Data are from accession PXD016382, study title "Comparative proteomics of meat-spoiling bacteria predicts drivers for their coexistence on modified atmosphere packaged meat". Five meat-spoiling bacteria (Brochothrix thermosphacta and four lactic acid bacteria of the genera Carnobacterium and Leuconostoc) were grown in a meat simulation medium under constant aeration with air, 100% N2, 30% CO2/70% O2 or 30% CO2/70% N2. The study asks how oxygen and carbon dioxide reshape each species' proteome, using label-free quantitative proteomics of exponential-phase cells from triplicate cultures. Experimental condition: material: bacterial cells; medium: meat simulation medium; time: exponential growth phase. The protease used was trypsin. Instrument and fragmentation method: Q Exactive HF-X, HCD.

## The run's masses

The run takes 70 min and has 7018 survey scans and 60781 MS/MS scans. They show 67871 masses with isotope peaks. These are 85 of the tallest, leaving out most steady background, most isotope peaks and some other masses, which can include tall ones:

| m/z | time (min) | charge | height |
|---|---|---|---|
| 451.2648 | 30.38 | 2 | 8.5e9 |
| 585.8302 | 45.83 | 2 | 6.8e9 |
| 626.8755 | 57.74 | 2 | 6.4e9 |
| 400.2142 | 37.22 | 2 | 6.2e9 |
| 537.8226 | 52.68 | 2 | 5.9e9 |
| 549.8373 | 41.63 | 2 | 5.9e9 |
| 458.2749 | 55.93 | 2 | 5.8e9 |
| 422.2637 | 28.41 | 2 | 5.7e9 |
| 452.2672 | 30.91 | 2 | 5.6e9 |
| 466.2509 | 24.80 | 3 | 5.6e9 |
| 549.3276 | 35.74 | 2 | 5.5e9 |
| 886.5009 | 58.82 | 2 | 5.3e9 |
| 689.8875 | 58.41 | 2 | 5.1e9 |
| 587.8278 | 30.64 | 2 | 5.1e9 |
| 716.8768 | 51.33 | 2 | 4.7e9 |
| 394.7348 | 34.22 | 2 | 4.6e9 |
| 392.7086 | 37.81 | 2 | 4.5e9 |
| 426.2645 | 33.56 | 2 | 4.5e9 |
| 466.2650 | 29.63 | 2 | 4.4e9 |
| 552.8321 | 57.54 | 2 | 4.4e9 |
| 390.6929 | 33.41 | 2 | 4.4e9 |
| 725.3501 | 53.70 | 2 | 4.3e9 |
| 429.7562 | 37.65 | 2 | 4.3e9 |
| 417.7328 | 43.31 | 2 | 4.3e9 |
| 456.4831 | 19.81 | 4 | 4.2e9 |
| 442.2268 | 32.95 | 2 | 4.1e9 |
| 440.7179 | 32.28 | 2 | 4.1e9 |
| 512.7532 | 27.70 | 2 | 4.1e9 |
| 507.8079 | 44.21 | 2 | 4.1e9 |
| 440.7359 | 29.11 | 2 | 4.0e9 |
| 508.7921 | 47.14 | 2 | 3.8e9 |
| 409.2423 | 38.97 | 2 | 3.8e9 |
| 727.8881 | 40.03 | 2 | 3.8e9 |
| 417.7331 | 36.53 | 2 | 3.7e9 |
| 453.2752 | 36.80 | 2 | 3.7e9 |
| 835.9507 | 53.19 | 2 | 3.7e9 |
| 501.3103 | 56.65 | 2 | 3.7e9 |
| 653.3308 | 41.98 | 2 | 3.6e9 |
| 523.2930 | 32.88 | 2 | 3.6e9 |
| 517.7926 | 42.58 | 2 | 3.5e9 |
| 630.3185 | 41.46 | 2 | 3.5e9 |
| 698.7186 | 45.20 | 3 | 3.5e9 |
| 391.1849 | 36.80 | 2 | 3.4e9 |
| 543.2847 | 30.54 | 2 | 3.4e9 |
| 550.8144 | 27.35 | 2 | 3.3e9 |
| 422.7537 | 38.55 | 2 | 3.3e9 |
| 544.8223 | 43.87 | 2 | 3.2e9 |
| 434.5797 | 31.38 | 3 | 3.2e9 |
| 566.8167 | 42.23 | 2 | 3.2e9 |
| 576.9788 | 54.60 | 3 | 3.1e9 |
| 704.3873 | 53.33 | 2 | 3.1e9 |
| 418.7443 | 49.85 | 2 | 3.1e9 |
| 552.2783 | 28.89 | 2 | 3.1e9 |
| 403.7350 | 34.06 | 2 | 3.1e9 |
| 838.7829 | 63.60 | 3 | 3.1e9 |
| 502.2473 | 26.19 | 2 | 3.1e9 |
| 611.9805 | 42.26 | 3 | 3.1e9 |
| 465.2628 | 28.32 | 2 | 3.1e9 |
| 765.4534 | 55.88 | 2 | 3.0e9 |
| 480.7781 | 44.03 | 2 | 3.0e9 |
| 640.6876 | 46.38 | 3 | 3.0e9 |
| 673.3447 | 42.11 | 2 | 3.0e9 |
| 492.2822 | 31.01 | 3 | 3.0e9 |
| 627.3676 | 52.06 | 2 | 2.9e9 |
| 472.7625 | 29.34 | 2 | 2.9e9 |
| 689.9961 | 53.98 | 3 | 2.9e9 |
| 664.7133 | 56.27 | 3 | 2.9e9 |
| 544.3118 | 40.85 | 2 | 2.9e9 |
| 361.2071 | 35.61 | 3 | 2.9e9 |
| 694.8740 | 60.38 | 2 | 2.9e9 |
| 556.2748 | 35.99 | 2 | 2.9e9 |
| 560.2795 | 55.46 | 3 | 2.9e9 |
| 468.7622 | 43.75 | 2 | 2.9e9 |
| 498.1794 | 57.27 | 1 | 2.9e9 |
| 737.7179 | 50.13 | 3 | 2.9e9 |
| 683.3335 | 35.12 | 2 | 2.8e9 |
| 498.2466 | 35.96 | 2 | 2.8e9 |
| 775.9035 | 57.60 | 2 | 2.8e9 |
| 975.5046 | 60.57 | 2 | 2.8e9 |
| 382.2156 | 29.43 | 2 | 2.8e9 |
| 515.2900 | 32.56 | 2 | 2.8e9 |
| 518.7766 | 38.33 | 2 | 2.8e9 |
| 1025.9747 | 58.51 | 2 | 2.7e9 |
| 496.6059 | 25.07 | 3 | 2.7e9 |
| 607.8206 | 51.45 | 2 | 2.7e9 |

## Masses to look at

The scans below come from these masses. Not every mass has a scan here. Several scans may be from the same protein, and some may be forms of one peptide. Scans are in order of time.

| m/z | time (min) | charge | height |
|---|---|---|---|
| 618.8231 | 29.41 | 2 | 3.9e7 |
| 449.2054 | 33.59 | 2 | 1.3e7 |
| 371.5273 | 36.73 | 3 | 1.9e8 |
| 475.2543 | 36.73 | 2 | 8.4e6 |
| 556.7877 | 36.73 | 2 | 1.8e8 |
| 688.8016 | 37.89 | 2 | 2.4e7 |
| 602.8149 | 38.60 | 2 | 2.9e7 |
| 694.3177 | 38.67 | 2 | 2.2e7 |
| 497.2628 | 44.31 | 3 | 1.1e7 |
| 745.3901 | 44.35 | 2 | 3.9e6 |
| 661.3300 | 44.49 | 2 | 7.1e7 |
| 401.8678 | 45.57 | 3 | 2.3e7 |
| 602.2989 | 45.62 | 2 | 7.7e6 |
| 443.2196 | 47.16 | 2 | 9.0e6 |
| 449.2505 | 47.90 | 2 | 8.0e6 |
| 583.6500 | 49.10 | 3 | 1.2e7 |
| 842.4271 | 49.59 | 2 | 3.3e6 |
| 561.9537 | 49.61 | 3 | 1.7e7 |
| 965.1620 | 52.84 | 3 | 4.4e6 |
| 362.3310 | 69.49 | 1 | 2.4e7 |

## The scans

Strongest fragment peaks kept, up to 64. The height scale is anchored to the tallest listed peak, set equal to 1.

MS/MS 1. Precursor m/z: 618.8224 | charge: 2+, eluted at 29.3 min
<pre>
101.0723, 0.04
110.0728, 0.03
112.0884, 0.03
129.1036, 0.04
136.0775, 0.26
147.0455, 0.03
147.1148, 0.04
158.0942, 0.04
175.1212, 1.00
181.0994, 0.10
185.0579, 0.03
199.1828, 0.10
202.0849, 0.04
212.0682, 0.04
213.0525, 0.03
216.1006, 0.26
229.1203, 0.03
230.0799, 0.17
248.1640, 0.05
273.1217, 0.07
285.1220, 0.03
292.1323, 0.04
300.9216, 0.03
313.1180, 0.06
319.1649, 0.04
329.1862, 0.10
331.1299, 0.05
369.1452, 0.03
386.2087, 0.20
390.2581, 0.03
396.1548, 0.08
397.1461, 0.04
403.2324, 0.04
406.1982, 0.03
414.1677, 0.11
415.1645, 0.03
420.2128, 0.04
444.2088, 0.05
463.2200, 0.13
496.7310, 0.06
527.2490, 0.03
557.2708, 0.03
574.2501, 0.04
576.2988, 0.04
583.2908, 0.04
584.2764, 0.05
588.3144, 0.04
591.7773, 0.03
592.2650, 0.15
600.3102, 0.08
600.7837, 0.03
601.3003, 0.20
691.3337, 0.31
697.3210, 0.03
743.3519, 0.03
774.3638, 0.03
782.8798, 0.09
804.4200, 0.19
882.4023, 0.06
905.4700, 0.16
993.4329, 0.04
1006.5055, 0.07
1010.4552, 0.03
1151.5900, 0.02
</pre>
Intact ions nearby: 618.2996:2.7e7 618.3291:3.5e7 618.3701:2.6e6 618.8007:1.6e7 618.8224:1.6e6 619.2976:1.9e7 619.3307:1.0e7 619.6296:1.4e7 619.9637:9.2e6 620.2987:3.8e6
Best candidate: LIQGQYDANSK - fairly confident
From: Nicotinamide-nucleotide adenylyltransferase (C122C_1921, A0A9Q3XV31)
Peak assignments: 136.0775 = Y immonium, 199.1828 = a2, 496.7310 = y9-H2O^2+, 882.4023 = y8, 147.1148 = y1, 101.0723 = Q immonium, 129.1036 = y1-H2O, 993.4329 = y9-NH3, 1010.4552 = y9, 697.3210 = y6

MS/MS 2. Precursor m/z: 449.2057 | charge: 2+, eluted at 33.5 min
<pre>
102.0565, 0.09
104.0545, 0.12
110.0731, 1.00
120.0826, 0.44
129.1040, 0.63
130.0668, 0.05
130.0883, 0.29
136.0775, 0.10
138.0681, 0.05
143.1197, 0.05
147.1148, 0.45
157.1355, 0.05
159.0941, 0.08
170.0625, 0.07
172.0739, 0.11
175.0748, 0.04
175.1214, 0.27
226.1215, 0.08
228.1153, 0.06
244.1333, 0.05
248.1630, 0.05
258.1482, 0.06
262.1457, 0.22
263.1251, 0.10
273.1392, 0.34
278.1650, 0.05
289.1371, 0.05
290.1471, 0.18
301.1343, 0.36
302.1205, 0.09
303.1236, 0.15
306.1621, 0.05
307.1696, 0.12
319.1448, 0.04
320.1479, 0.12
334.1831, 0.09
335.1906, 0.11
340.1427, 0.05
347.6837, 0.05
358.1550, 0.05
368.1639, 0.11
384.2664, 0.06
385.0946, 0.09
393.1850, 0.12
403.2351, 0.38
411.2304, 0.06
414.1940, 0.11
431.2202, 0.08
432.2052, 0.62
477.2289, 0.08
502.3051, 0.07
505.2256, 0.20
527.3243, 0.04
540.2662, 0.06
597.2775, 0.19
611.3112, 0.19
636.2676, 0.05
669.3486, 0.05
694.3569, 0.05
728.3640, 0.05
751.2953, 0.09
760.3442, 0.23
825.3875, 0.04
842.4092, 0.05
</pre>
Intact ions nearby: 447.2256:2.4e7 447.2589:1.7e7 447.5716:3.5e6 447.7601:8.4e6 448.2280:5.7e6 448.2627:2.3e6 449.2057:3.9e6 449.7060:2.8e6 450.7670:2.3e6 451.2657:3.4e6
Best candidate: HYGFMDK - confident
From: Nicotinamide-nucleotide adenylyltransferase (C122C_1921, A0A9Q3XV31)
Peak assignments: 110.0731 = H immonium, 129.1040 = y1-H2O, 147.1148 = y1, 120.0826 = F immonium, 301.1343 = b2, 273.1392 = a2, 130.0883 = y1-NH3, 760.3442 = y6, 262.1457 = y2, 505.2256 = b4, 597.2775 = y5, 393.1850 = y3, 104.0545 = M immonium, 368.1639 = int(YGF), 136.0775 = Y immonium, 751.2953 = b6, 477.2289 = a4, 244.1333 = y2-H2O, 340.1427 = b3-H2O, 636.2676 = b5, 358.1550 = b3

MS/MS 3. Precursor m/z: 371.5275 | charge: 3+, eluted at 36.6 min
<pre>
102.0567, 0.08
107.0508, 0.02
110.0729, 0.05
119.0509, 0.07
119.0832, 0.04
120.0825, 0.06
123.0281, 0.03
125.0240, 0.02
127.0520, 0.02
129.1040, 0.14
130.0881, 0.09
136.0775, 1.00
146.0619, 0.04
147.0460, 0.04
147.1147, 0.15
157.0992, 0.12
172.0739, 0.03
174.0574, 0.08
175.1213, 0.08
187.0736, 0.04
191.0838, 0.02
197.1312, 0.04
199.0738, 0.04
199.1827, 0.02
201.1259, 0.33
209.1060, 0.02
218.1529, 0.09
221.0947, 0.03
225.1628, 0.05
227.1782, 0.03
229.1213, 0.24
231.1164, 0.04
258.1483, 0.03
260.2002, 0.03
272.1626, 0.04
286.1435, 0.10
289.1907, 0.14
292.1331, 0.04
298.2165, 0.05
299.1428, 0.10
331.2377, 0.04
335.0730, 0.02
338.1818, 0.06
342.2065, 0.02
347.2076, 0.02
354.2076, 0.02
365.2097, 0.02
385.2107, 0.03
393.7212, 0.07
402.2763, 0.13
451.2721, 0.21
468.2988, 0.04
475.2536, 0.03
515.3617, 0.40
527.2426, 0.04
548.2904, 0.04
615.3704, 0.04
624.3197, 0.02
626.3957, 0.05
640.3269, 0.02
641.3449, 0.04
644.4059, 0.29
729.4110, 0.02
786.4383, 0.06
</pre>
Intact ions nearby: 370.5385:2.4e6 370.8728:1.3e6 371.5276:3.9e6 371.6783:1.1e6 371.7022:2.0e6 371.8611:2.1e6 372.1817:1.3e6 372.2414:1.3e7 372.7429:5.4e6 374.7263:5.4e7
Best candidate: YYGNFHALK - confident
From: Glutamate transport ATP-binding protein (C122C_1643, A0ABP2BC05)
Peak assignments: 136.0775 = Y immonium, 451.2721 = y4-NH3, 147.1147 = y1, 129.1040 = y1-H2O, 299.1428 = a2, 130.0881 = y1-NH3, 393.7212 = y7^2+, 786.4383 = y7, 120.0825 = F immonium, 110.0729 = H immonium, 331.2377 = y3, 615.3704 = y5, 468.2988 = y4, 385.2107 = y7-NH3^2+, 475.2536 = y8^2+, 260.2002 = y2, 729.4110 = y6, 365.2097 = y6^2+

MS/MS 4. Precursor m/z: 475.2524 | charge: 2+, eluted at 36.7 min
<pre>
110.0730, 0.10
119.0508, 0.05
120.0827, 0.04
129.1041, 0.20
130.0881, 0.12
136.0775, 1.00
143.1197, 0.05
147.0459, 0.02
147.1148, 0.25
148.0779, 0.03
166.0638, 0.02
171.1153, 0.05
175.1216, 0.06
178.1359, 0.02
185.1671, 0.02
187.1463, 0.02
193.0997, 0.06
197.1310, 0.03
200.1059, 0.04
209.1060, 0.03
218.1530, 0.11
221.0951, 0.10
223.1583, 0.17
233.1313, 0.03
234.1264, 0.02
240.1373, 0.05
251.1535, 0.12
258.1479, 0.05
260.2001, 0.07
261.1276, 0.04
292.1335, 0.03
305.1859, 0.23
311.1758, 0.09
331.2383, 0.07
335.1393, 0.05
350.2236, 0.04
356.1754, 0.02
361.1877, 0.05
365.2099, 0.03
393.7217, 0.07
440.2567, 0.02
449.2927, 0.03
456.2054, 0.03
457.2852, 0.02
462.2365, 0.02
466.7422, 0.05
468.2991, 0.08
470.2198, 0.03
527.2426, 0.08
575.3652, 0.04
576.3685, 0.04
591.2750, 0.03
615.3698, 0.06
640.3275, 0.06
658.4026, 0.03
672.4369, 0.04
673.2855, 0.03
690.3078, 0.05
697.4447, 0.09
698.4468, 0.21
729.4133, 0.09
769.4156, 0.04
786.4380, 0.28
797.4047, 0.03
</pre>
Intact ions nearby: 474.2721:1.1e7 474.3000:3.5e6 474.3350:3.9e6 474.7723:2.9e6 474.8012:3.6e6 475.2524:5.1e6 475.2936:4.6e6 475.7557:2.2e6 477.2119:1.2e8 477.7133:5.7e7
Against scan 3, this peptide measures about 163.07 Da lighter. The two peak together, so the shorter may have broken off the longer in the ion source. Shared peaks include that scan's y2, y3, y4, y5, y6, y6^2+, y7 and y7^2+.
Best candidate: YGNFHALK - confident
From: Glutamate transport ATP-binding protein (C122C_1643, A0ABP2BC05)
Peak assignments: 136.0775 = Y immonium, 786.4380 = y7, 147.1148 = y1, 129.1041 = y1-H2O, 130.0881 = y1-NH3, 110.0730 = H immonium, 221.0951 = b2, 729.4133 = y6, 468.2991 = y4, 393.7217 = y7^2+, 260.2001 = y2, 331.2383 = y3, 615.3698 = y5, 193.0997 = a2, 690.3078 = b6, 466.7422 = p-NH3^2+, 335.1393 = b3, 120.0827 = F immonium, 769.4156 = y7-NH3, 209.1060 = int(HA), 456.2054 = int(GNFH), 470.2198 = int(NFHA), 673.2855 = b6-NH3, 365.2099 = y6^2+, 356.1754 = int(FHA)

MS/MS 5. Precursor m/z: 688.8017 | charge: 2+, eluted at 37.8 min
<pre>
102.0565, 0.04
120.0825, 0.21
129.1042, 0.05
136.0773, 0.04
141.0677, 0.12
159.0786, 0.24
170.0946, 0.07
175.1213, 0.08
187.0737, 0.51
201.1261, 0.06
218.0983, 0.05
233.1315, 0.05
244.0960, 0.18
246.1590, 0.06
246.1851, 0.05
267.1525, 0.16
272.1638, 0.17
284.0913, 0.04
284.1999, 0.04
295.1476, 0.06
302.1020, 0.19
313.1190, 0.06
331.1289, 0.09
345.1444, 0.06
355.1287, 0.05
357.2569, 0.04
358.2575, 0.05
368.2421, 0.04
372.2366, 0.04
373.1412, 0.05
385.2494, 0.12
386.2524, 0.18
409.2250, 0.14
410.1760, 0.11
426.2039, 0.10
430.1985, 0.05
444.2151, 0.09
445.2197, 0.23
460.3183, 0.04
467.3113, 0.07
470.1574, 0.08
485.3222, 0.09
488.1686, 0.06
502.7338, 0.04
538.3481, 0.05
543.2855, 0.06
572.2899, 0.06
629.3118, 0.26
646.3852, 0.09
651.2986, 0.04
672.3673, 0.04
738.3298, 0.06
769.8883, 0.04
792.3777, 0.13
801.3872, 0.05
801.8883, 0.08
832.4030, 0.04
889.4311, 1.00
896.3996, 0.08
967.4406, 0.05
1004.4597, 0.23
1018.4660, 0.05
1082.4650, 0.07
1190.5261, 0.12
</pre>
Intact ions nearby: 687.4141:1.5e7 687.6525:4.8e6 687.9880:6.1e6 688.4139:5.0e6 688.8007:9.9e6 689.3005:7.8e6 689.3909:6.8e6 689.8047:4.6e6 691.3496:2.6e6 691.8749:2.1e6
Best candidate: GEGEDPYGYYAR - confident
From: Nicotinamide-nucleotide adenylyltransferase (C122C_1921, A0A9Q3XV31)
Peak assignments: 889.4311 = y7, 187.0737 = b2, 629.3118 = y5, 159.0786 = a2, 1004.4597 = y8, 445.2197 = y7^2+, 302.1020 = int(GED), 244.0960 = b3, 409.2250 = y3, 792.3777 = y6, 1190.5261 = y10, 175.1213 = y1, 470.1574 = b5-H2O, 345.1444 = a4, 572.2899 = y4, 488.1686 = b5, 246.1590 = y2, 373.1412 = b4, 355.1287 = b4-H2O, 502.7338 = y8^2+, 102.0565 = E immonium, 284.0913 = int(GED-H2O), 136.0773 = Y immonium
Likely co-fragmented peptide: FFDAGTSGGM[Oxidation]SGAR, 2+, precursor 688.81. Ions: 295.1476 = b2, 410.1760 = b3, 651.2986 = y7, 738.3298 = y8, 896.3996 = y10, 967.4406 = y11, 1082.4650 = y12

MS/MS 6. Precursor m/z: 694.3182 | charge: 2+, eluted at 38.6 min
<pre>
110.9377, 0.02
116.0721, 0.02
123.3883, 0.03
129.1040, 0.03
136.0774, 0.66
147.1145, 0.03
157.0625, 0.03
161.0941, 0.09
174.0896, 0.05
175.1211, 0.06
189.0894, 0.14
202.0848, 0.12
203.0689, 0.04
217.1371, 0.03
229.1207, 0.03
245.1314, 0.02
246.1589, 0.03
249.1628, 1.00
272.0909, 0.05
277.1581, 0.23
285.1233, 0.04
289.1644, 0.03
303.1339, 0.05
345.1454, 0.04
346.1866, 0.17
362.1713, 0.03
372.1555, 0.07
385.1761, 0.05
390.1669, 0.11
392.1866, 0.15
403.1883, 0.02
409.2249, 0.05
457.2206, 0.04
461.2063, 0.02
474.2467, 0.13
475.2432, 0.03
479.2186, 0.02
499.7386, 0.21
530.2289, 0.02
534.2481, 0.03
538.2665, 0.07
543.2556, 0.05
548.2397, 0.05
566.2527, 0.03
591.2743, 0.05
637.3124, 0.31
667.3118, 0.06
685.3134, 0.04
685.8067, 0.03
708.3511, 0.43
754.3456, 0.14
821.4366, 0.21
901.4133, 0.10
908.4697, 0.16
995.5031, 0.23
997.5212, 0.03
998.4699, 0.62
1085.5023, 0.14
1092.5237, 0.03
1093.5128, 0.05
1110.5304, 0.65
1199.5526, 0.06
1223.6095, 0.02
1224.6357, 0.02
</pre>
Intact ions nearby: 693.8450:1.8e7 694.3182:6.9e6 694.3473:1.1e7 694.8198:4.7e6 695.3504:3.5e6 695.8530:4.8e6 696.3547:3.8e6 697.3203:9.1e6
Best candidate: TSNSPFSEEYAR - confident
From: Nicotinamide-nucleotide adenylyltransferase (C122C_1921, A0A9Q3XV31)
Peak assignments: 136.0774 = Y immonium, 998.4699 = y8, 499.7386 = y8^2+, 189.0894 = b2, 754.3456 = y6, 1085.5023 = y9, 202.0848 = int(SN), 390.1669 = b4, 901.4133 = y7, 161.0941 = a2, 538.2665 = y4, 372.1555 = b4-H2O, 175.1211 = y1, 1199.5526 = y10, 667.3118 = y5, 409.2249 = y3, 174.0896 = int(SN-CO), 303.1339 = b3, 543.2556 = y9^2+, 591.2743 = y10-H2O^2+, 685.3134 = p-H2O^2+, 285.1233 = b3-H2O, 534.2481 = y9-H2O^2+, 362.1713 = a4, 685.8067 = p-NH3^2+, 246.1589 = y2, 217.1371 = int(PF-CO), 245.1314 = int(PF), 461.2063 = int(PFSE)
Likely co-fragmented peptide: YIDSSLAYQGGGR, 2+, precursor 693.84. Ions: 277.1581 = b2, 289.1644 = y3, 346.1866 = y4, 392.1866 = b3, 474.2467 = y5, 479.2186 = b4, 566.2527 = b5, 637.3124 = y6, 708.3511 = y7, 821.4366 = y8, 908.4697 = y9, 995.5031 = y10, 1110.5304 = y11, 1223.6095 = y12

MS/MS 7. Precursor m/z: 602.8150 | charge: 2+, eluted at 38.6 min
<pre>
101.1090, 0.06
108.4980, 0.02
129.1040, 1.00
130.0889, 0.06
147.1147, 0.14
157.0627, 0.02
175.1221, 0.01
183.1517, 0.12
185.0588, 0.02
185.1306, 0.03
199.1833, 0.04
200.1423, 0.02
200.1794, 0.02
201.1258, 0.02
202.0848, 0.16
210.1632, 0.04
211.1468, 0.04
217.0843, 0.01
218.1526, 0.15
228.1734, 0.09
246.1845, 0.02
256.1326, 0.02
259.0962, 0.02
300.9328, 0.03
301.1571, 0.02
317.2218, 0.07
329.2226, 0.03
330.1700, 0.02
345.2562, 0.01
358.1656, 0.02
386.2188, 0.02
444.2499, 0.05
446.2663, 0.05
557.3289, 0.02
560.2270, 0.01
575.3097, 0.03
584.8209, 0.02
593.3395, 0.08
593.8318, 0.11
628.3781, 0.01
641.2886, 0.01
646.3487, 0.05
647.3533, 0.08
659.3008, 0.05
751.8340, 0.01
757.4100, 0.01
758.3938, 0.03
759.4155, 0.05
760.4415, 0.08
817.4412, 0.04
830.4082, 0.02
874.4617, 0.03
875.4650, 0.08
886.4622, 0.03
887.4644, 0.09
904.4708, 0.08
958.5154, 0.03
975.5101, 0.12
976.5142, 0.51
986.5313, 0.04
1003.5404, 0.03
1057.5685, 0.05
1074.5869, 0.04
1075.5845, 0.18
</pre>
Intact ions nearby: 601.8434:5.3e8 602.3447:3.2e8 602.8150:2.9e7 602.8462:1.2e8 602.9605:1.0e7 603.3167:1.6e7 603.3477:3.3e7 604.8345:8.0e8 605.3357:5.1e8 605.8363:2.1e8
Best candidate: SNVSDDELVVK - fairly confident
From: Nicotinamide-nucleotide adenylyltransferase (C122C_1921, A0A9Q3XV31)
Peak assignments: 129.1040 = y1-H2O, 202.0848 = b2, 147.1147 = y1, 228.1734 = y2-H2O, 904.4708 = y8, 130.0889 = y1-NH3, 101.1090 = K immonium, 817.4412 = y7, 1003.5404 = y9, 886.4622 = y8-H2O, 301.1571 = b3, 246.1845 = y2, 185.0588 = b2-NH3, 345.2562 = y3

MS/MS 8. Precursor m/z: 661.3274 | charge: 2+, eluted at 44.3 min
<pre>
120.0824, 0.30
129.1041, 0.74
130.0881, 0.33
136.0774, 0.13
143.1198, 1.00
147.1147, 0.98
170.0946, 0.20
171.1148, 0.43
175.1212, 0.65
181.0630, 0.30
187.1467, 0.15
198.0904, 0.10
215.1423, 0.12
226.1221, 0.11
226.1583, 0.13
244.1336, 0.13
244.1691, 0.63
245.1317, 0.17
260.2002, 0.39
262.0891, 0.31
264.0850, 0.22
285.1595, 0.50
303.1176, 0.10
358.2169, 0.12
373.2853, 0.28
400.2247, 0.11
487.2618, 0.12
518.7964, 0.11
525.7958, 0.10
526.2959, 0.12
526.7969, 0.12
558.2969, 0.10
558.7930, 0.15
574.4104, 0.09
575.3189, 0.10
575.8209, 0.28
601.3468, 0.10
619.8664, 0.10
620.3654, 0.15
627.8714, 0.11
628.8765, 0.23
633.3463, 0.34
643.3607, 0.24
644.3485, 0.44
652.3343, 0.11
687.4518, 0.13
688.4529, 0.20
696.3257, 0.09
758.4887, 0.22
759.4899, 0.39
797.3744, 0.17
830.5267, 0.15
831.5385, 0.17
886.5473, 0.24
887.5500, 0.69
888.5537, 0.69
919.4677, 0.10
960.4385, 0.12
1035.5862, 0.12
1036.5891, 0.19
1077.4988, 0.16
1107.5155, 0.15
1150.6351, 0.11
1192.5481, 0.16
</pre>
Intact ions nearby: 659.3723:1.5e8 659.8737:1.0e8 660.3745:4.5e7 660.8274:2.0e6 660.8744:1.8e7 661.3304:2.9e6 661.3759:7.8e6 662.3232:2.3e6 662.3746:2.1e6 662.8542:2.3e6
Best candidate: ITFYTGEAEYK - confident
From: Nicotinamide-nucleotide adenylyltransferase (C122C_1921, A0A9Q3XV31)
Peak assignments: 147.1147 = y1, 129.1041 = y1-H2O, 130.0881 = y1-NH3, 120.0824 = F immonium, 797.3744 = y7, 1107.5155 = y9, 187.1467 = a2, 136.0774 = Y immonium, 960.4385 = y8, 215.1423 = b2, 696.3257 = y6

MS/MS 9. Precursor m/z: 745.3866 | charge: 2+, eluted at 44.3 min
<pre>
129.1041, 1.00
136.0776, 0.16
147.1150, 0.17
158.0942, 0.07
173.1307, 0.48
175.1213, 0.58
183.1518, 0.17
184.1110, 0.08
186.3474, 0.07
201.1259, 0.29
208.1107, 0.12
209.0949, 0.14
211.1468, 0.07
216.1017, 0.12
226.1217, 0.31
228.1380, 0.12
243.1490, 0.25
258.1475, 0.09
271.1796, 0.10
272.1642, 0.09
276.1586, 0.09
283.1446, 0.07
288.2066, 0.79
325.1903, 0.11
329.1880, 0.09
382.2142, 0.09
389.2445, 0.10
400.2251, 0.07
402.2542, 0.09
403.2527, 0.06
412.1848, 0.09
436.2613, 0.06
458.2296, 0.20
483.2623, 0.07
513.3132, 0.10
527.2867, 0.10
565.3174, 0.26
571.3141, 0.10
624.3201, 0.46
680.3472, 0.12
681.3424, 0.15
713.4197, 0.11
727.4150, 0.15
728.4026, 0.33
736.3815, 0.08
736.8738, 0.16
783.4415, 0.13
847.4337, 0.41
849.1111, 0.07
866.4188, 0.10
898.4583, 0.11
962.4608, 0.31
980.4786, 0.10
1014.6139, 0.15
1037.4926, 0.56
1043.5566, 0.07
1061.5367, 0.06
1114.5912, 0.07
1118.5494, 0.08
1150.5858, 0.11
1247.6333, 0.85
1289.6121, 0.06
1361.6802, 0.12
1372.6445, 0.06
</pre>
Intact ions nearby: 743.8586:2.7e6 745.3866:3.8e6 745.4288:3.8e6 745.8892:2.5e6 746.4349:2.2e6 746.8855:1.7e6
Best candidate: KNPIGNWDYINR - fairly confident
From: Nicotinamide-nucleotide adenylyltransferase (C122C_1921, A0A9Q3XV31)
Peak assignments: 1247.6333 = y10, 175.1213 = y1, 1037.4926 = y8, 624.3201 = y10^2+, 226.1217 = b2-NH3, 962.4608 = y7-H2O, 565.3174 = y4, 243.1490 = b2, 736.8738 = p-NH3^2+, 136.0776 = Y immonium, 681.3424 = y11^2+, 1361.6802 = y11, 680.3472 = y5, 325.1903 = int(NPI), 1150.5858 = y9, 980.4786 = y7, 866.4188 = y6, 402.2542 = y3, 382.2142 = int(NPIG), 736.3815 = p-H2O^2+, 158.0942 = y1-NH3, 436.2613 = b4-NH3

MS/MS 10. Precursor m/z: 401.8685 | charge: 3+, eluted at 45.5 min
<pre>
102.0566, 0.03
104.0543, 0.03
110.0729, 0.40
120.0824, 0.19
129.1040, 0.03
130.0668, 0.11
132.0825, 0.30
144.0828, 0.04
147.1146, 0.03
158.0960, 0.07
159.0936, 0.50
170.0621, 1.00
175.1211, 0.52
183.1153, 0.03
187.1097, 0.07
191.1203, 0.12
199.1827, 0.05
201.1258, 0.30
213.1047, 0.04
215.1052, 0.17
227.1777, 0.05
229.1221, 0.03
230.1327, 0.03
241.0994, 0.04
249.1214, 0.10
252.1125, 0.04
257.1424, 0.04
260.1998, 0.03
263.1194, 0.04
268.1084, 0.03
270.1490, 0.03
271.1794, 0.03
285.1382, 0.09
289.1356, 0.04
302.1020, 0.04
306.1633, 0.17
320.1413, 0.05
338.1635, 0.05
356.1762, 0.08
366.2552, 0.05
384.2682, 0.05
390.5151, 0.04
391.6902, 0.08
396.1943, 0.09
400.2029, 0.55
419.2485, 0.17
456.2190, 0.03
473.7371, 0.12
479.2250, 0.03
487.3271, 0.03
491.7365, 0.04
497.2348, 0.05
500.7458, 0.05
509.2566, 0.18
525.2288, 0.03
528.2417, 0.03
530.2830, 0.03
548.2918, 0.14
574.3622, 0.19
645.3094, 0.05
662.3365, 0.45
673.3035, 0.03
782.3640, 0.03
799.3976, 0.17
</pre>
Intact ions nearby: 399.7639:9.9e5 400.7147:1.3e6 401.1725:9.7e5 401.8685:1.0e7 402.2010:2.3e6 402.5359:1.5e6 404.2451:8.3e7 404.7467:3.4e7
Best candidate: WAFHNELMR - confident
From: Nicotinamide-nucleotide adenylyltransferase (C122C_1921, A0A9Q3XV31)
Peak assignments: 400.2029 = y6^2+, 175.1211 = y1, 159.0936 = W immonium, 662.3365 = y5, 110.0729 = H immonium, 120.0824 = F immonium, 509.2566 = y8^2+, 419.2485 = y3, 306.1633 = y2, 799.3976 = y6, 548.2918 = y4, 473.7371 = y7^2+, 285.1382 = int(FH), 396.1943 = p-NH3^3+, 391.6902 = y6-NH3^2+, 356.1762 = int(AFH), 158.0960 = y1-NH3, 645.3094 = y5-NH3, 320.1413 = b5-NH3^2+, 500.7458 = y8-NH3^2+, 252.1125 = int(HN), 257.1424 = int(FH-CO), 289.1356 = y2-NH3, 530.2830 = y4-H2O, 230.1327 = a2, 104.0543 = M immonium, 782.3640 = y6-NH3, 102.0566 = E immonium

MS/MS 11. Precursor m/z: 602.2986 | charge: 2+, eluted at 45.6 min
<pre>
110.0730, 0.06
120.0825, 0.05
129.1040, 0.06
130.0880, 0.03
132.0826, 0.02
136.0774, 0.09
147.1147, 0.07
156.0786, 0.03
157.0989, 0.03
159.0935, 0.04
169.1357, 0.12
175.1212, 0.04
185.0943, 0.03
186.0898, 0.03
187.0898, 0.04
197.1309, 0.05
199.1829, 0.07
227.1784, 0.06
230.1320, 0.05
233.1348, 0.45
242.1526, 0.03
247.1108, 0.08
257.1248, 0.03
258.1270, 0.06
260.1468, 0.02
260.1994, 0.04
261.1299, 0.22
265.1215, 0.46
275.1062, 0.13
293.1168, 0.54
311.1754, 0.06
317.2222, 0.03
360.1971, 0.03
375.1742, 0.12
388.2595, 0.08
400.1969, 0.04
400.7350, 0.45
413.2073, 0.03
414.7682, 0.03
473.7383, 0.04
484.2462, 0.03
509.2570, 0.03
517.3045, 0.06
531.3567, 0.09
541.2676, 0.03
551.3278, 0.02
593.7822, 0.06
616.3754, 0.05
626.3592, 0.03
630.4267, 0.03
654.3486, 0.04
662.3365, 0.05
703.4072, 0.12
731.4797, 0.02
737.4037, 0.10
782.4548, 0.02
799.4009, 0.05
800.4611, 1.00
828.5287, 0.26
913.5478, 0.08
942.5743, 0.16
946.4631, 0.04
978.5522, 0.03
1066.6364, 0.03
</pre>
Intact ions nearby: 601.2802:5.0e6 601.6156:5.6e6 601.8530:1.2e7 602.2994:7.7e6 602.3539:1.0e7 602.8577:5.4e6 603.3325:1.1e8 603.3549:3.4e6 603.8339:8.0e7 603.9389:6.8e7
The same neutral mass as scan 10, at another charge and at about the same time. Recurring here: scan 10's y1, y5, y6, y7^2+ and y8^2+.
Best candidate: WAFHNELMR - fairly confident
From: Nicotinamide-nucleotide adenylyltransferase (C122C_1921, A0A9Q3XV31)
Peak assignments: 593.7822 = p-NH3^2+, 110.0730 = H immonium, 258.1270 = b2, 230.1320 = a2, 799.4009 = y6, 120.0825 = F immonium, 662.3365 = y5, 159.0935 = W immonium, 473.7383 = y7^2+, 175.1212 = y1, 946.4631 = y7, 509.2570 = y8^2+

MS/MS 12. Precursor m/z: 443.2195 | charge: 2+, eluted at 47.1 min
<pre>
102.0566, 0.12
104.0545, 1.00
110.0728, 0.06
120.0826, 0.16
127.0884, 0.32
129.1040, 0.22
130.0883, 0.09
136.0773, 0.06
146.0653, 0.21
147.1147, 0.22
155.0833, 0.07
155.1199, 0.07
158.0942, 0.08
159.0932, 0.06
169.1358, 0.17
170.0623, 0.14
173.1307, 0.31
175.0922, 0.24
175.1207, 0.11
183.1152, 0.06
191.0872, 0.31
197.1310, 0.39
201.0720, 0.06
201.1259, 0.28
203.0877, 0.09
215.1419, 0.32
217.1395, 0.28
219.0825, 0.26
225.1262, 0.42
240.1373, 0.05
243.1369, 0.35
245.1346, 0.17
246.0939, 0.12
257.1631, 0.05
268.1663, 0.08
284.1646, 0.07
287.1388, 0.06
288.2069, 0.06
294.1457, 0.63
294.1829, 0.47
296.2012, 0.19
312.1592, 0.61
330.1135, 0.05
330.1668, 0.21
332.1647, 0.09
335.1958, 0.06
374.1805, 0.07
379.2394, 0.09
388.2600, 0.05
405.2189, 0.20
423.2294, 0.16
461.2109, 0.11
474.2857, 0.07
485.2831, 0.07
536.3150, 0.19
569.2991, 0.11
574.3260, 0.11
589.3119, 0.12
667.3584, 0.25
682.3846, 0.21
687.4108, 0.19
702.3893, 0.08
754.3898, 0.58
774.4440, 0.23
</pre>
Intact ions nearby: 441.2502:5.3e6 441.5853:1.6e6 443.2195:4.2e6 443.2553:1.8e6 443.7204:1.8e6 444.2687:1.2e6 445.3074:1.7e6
Best candidate: MSMIEFK - confident
From: Glutamate transport ATP-binding protein (C122C_1643, A0ABP2BC05)
Peak assignments: 104.0545 = M immonium, 754.3898 = y6, 294.1829 = y2, 191.0872 = a2, 219.0825 = b2, 667.3584 = y5, 147.1147 = y1, 129.1040 = y1-H2O, 405.2189 = y3-H2O, 536.3150 = y4, 423.2294 = y3, 120.0826 = F immonium, 102.0566 = E immonium, 461.2109 = int(SMIE), 130.0883 = y1-NH3, 374.1805 = int(MIE), 201.0720 = b2-H2O

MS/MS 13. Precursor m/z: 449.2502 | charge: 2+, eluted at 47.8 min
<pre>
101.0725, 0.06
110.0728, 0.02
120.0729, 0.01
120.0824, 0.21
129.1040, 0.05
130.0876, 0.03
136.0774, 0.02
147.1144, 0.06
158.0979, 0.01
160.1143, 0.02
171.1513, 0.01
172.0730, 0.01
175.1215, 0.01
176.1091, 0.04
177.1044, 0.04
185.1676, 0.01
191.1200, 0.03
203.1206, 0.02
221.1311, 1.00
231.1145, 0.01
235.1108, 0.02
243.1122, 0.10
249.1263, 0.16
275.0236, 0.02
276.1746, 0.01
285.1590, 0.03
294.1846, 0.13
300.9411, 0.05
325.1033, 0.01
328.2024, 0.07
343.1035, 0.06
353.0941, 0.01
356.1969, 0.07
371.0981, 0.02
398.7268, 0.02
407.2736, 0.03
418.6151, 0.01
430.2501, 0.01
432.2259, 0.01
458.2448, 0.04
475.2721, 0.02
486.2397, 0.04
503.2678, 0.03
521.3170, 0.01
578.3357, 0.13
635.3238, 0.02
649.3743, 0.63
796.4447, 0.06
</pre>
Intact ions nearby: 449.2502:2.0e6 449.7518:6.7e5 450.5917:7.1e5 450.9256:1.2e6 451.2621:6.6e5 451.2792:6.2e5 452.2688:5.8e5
Best candidate: TFAGNLFK - confident
From: Nicotinamide-nucleotide adenylyltransferase (C122C_1921, A0A9Q3XV31)
Peak assignments: 221.1311 = a2, 649.3743 = y6, 120.0824 = F immonium, 249.1263 = b2, 578.3357 = y5, 294.1846 = y2, 243.1122 = int(AGN), 356.1969 = int(AGNL), 796.4447 = y7, 147.1144 = y1, 129.1040 = y1-H2O, 407.2736 = y3, 285.1590 = int(GNL), 130.0876 = y1-NH3, 398.7268 = y7^2+, 231.1145 = b2-H2O, 432.2259 = int(GNLF), 276.1746 = y2-H2O, 172.0730 = int(GN), 521.3170 = y4

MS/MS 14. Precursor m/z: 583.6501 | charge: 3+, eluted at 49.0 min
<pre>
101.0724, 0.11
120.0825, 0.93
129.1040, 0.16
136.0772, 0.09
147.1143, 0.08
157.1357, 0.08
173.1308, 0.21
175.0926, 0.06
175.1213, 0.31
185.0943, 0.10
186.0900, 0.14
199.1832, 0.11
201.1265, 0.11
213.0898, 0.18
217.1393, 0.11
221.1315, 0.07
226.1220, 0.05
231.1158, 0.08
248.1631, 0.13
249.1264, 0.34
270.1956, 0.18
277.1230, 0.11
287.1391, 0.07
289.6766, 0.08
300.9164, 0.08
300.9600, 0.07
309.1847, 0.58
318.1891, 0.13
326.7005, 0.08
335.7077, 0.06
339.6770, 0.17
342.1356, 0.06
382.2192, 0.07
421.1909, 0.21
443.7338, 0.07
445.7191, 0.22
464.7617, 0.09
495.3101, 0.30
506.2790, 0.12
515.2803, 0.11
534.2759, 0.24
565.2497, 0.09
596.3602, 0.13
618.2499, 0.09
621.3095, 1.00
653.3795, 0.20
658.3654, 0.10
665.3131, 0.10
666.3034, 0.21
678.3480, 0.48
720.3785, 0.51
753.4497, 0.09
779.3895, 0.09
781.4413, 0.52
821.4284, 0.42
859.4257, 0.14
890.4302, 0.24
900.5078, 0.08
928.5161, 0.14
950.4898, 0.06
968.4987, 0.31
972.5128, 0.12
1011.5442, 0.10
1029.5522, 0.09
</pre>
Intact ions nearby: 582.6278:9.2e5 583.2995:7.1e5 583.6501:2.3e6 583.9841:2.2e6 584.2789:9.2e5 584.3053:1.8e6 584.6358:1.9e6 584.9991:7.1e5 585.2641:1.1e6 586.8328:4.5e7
Best candidate: RLPQTGQFTVSLMDR - confident
From: Nicotinamide-nucleotide adenylyltransferase (C122C_1921, A0A9Q3XV31)
Peak assignments: 621.3095 = y5, 120.0825 = F immonium, 781.4413 = b7, 720.3785 = y6, 821.4284 = y7, 249.1264 = int(FT), 175.1213 = y1, 968.4987 = y8, 495.3101 = b4, 534.2759 = y4, 421.1909 = y3, 173.1308 = int(TV-CO), 653.3795 = b6, 270.1956 = b2, 186.0900 = int(GQ), 928.5161 = b8, 318.1891 = b6-H2O^2+, 596.3602 = b5, 506.2790 = b9-H2O^2+, 101.0724 = Q immonium, 201.1265 = int(TV), 515.2803 = b9^2+, 1011.5442 = b9-H2O, 1029.5522 = b9, 464.7617 = b8^2+, 753.4497 = a7, 231.1158 = int(FT-H2O), 289.6766 = b5-H2O^2+, 287.1391 = int(QTG), 221.1315 = int(FT-CO), 382.2192 = b7-H2O^2+, 950.4898 = y8-H2O, 226.1220 = int(PQ)

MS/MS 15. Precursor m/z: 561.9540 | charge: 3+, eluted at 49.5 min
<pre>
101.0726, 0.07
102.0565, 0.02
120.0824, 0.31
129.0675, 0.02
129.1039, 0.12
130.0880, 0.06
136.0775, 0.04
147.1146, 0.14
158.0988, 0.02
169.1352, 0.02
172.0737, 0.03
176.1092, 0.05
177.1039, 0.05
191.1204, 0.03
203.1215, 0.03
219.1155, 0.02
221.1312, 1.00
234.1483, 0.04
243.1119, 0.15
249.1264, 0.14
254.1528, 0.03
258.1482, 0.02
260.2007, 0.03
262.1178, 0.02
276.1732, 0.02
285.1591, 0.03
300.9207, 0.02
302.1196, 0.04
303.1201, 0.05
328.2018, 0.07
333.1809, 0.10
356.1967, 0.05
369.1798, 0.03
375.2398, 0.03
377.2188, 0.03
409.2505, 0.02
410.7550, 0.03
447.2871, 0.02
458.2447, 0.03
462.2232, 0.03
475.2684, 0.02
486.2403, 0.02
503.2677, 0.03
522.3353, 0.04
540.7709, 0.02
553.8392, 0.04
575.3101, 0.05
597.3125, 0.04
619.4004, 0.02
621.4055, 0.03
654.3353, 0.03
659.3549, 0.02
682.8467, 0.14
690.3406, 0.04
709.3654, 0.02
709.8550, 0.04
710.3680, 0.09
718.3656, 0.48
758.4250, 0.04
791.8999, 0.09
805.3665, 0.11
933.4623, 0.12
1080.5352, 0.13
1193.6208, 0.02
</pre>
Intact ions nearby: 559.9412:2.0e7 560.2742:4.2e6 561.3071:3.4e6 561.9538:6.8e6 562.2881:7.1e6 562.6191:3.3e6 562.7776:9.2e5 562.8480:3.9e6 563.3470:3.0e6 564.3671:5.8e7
Relative to scan 13, the neutral mass is about 786.35 Da heavier. Shared peaks include that scan's b2 and y1. Moved by the same mass, divided by the ion's charge: that scan's y2 to 1080.5352 (y9 here), y3 to 1193.6208 (y10 here), y7^2+ to 791.8999 (y14^2+ here).
Best candidate: TFAGNLFKDDLEGEK - confident
From: Nicotinamide-nucleotide adenylyltransferase (C122C_1921, A0A9Q3XV31)
Peak assignments: 221.1312 = a2, 718.3656 = y13^2+, 120.0824 = F immonium, 243.1119 = int(AGN), 249.1264 = b2, 682.8467 = y12^2+, 147.1146 = y1, 1080.5352 = y9, 129.1039 = y1-H2O, 933.4623 = y8, 805.3665 = y7, 333.1809 = y3, 791.8999 = y14^2+, 101.0726 = int(AG-CO), 130.0880 = y1-NH3, 575.3101 = y5, 356.1967 = int(AGNL), 690.3406 = y6, 709.8550 = y13-NH3^2+, 597.3125 = y10^2+, 654.3353 = y11^2+, 191.1204 = int(FA-CO), 462.2232 = y4, 285.1591 = int(GNL), 172.0737 = int(GN), 219.1155 = int(FA), 540.7709 = y9^2+, 1193.6208 = y10, 709.3654 = y13-H2O^2+, 276.1732 = int(FK), 102.0565 = E immonium, 129.0675 = int(AG), 258.1482 = y2-H2O

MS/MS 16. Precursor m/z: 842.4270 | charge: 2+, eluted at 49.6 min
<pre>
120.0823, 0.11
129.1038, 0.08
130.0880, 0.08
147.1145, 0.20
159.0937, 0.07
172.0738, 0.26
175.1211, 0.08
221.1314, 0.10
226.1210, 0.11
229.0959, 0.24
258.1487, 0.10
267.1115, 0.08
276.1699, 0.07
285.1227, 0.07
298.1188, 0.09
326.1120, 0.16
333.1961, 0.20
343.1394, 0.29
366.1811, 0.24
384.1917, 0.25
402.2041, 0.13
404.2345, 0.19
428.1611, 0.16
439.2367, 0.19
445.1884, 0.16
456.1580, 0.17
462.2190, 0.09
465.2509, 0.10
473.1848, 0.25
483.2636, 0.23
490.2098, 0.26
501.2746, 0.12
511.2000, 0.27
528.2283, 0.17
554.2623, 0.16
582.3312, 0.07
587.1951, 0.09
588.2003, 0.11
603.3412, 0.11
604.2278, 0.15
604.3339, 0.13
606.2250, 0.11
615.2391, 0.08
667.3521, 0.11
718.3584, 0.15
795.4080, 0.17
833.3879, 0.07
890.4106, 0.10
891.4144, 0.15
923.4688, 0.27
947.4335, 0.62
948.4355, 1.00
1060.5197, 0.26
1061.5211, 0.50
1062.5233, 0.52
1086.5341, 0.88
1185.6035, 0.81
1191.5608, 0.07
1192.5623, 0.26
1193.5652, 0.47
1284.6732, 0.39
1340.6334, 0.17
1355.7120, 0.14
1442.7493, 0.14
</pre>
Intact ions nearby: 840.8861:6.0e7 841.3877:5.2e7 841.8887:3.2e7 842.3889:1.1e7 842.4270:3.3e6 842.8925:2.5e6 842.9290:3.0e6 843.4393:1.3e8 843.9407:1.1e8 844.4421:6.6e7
The same neutral mass as scan 15, at another charge and at about the same time. Shared peaks include scan 15's y1, y4 and y13^2+.
Best candidate: TFAGNLFKDDLEGEK - tentative
From: Nicotinamide-nucleotide adenylyltransferase (C122C_1921, A0A9Q3XV31), if the peptide is right
Peak assignments: 1062.5233 = y9-H2O, 147.1145 = y1, 445.1884 = y4-NH3, 718.3584 = y13^2+, 120.0823 = F immonium, 258.1487 = y2-H2O, 221.1314 = a2, 462.2190 = y4, 129.1038 = y1-H2O, 130.0880 = y1-NH3

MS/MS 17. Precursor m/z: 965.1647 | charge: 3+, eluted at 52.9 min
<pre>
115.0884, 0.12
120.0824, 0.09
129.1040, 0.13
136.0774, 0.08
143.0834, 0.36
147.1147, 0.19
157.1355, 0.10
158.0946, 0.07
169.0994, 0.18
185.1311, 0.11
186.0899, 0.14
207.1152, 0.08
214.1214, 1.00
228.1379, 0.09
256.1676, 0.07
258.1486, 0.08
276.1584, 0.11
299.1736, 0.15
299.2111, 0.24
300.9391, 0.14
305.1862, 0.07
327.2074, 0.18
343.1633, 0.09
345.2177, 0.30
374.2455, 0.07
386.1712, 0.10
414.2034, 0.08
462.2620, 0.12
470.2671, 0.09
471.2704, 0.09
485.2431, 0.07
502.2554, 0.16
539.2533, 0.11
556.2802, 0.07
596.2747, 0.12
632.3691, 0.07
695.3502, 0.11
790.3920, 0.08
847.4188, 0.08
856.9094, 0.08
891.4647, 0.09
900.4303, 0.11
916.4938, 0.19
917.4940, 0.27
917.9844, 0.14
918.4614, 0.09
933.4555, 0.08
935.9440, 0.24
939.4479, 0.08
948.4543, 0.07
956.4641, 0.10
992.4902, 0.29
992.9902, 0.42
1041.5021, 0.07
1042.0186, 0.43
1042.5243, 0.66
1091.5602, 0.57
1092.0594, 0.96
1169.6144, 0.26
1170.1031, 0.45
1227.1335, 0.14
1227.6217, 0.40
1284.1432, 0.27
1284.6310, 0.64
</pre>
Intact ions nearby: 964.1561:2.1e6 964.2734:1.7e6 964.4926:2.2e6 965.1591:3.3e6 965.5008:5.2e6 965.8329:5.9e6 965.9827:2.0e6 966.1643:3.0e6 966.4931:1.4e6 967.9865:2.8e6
Best candidate: AAALNDGVVVIASGYTGDRGDQMGLSVEK - confident
From: Nicotinamide-nucleotide adenylyltransferase (C122C_1921, A0A9Q3XV31)
Peak assignments: 214.1214 = b3, 1092.0594 = y21^2+ iso1, 1042.5243 = y20^2+ iso1, 1091.5602 = y21^2+, 1042.0186 = y20^2+, 992.9902 = y19^2+ iso1, 143.0834 = b2, 992.4902 = y19^2+, 1284.1432 = y25^2+, 1169.6144 = y23^2+, 935.9440 = y18^2+, 299.2111 = a4, 147.1147 = y1, 327.2074 = b4, 299.1736 = int(ALN), 129.1040 = y1-H2O, 115.0884 = a2, 462.2620 = y4, 596.2747 = b7-NH3, 695.3502 = b8-NH3, 900.4303 = y17^2+, 276.1584 = y2, 539.2533 = b6-NH3, 185.1311 = int(AL), 157.1355 = int(AL-CO), 386.1712 = int(NDGV), 891.4647 = y8, 228.1379 = int(LN), 343.1633 = int(LND), 856.9094 = y16^2+, 414.2034 = int(ALND), 136.0774 = Y immonium, 258.1486 = y2-H2O, 256.1676 = int(AAL), 556.2802 = b6, 632.3691 = y6

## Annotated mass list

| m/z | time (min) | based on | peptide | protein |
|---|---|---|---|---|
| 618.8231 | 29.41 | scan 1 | LIQGQYDANSK | Nicotinamide-nucleotide adenylyltransferase (A0A9Q3XV31) |
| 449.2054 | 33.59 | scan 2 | HYGFMDK | Nicotinamide-nucleotide adenylyltransferase (A0A9Q3XV31) |
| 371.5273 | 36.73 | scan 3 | YYGNFHALK | Glutamate transport ATP-binding protein (A0ABP2BC05) |
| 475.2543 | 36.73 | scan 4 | YGNFHALK | Glutamate transport ATP-binding protein (A0ABP2BC05) |
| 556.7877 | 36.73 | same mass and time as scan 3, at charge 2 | YYGNFHALK | Glutamate transport ATP-binding protein (A0ABP2BC05) |
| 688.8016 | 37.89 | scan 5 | GEGEDPYGYYAR | Nicotinamide-nucleotide adenylyltransferase (A0A9Q3XV31) |
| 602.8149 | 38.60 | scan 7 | SNVSDDELVVK | Nicotinamide-nucleotide adenylyltransferase (A0A9Q3XV31) |
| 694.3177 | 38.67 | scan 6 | TSNSPFSEEYAR | Nicotinamide-nucleotide adenylyltransferase (A0A9Q3XV31) |
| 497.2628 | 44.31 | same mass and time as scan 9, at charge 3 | KNPIGNWDYINR | Nicotinamide-nucleotide adenylyltransferase (A0A9Q3XV31) |
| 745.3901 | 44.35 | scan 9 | KNPIGNWDYINR | Nicotinamide-nucleotide adenylyltransferase (A0A9Q3XV31) |
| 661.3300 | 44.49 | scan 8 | ITFYTGEAEYK | Nicotinamide-nucleotide adenylyltransferase (A0A9Q3XV31) |
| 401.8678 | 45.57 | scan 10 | WAFHNELMR | Nicotinamide-nucleotide adenylyltransferase (A0A9Q3XV31) |
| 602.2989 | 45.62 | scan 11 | WAFHNELMR | Nicotinamide-nucleotide adenylyltransferase (A0A9Q3XV31) |
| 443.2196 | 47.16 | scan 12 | MSMIEFK | Glutamate transport ATP-binding protein (A0ABP2BC05) |
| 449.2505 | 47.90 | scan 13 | TFAGNLFK | Nicotinamide-nucleotide adenylyltransferase (A0A9Q3XV31) |
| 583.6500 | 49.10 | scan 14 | RLPQTGQFTVSLMDR | Nicotinamide-nucleotide adenylyltransferase (A0A9Q3XV31) |
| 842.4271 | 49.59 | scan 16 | TFAGNLFKDDLEGEK (uncertain) | Nicotinamide-nucleotide adenylyltransferase (A0A9Q3XV31), if the peptide is right |
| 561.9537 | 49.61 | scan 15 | TFAGNLFKDDLEGEK | Nicotinamide-nucleotide adenylyltransferase (A0A9Q3XV31) |
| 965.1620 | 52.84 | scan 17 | AAALNDGVVVIASGYTGDRGDQMGLSVEK | Nicotinamide-nucleotide adenylyltransferase (A0A9Q3XV31) |
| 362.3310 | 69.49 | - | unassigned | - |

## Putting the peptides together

- Scans 1, 2, 5, 6, 7, 8, 9, 10, 11, 13, 14, 15 and 17: 12 peptides of Nicotinamide-nucleotide adenylyltransferase (C122C_1921, A0A9Q3XV31). These scans cover residues 3-17, 39-67, 121-131, 137-151, 163-174, 204-215, 221-231, 236-246, 324-332, 336-342 and 350-361 of its 380 residues. Scan 16 may belong here too.
- Scans 3, 4 and 12: 3 peptides of Glutamate transport ATP-binding protein (C122C_1643, A0ABP2BC05). These scans cover residues 1-7 and 12-20 of its 245 residues.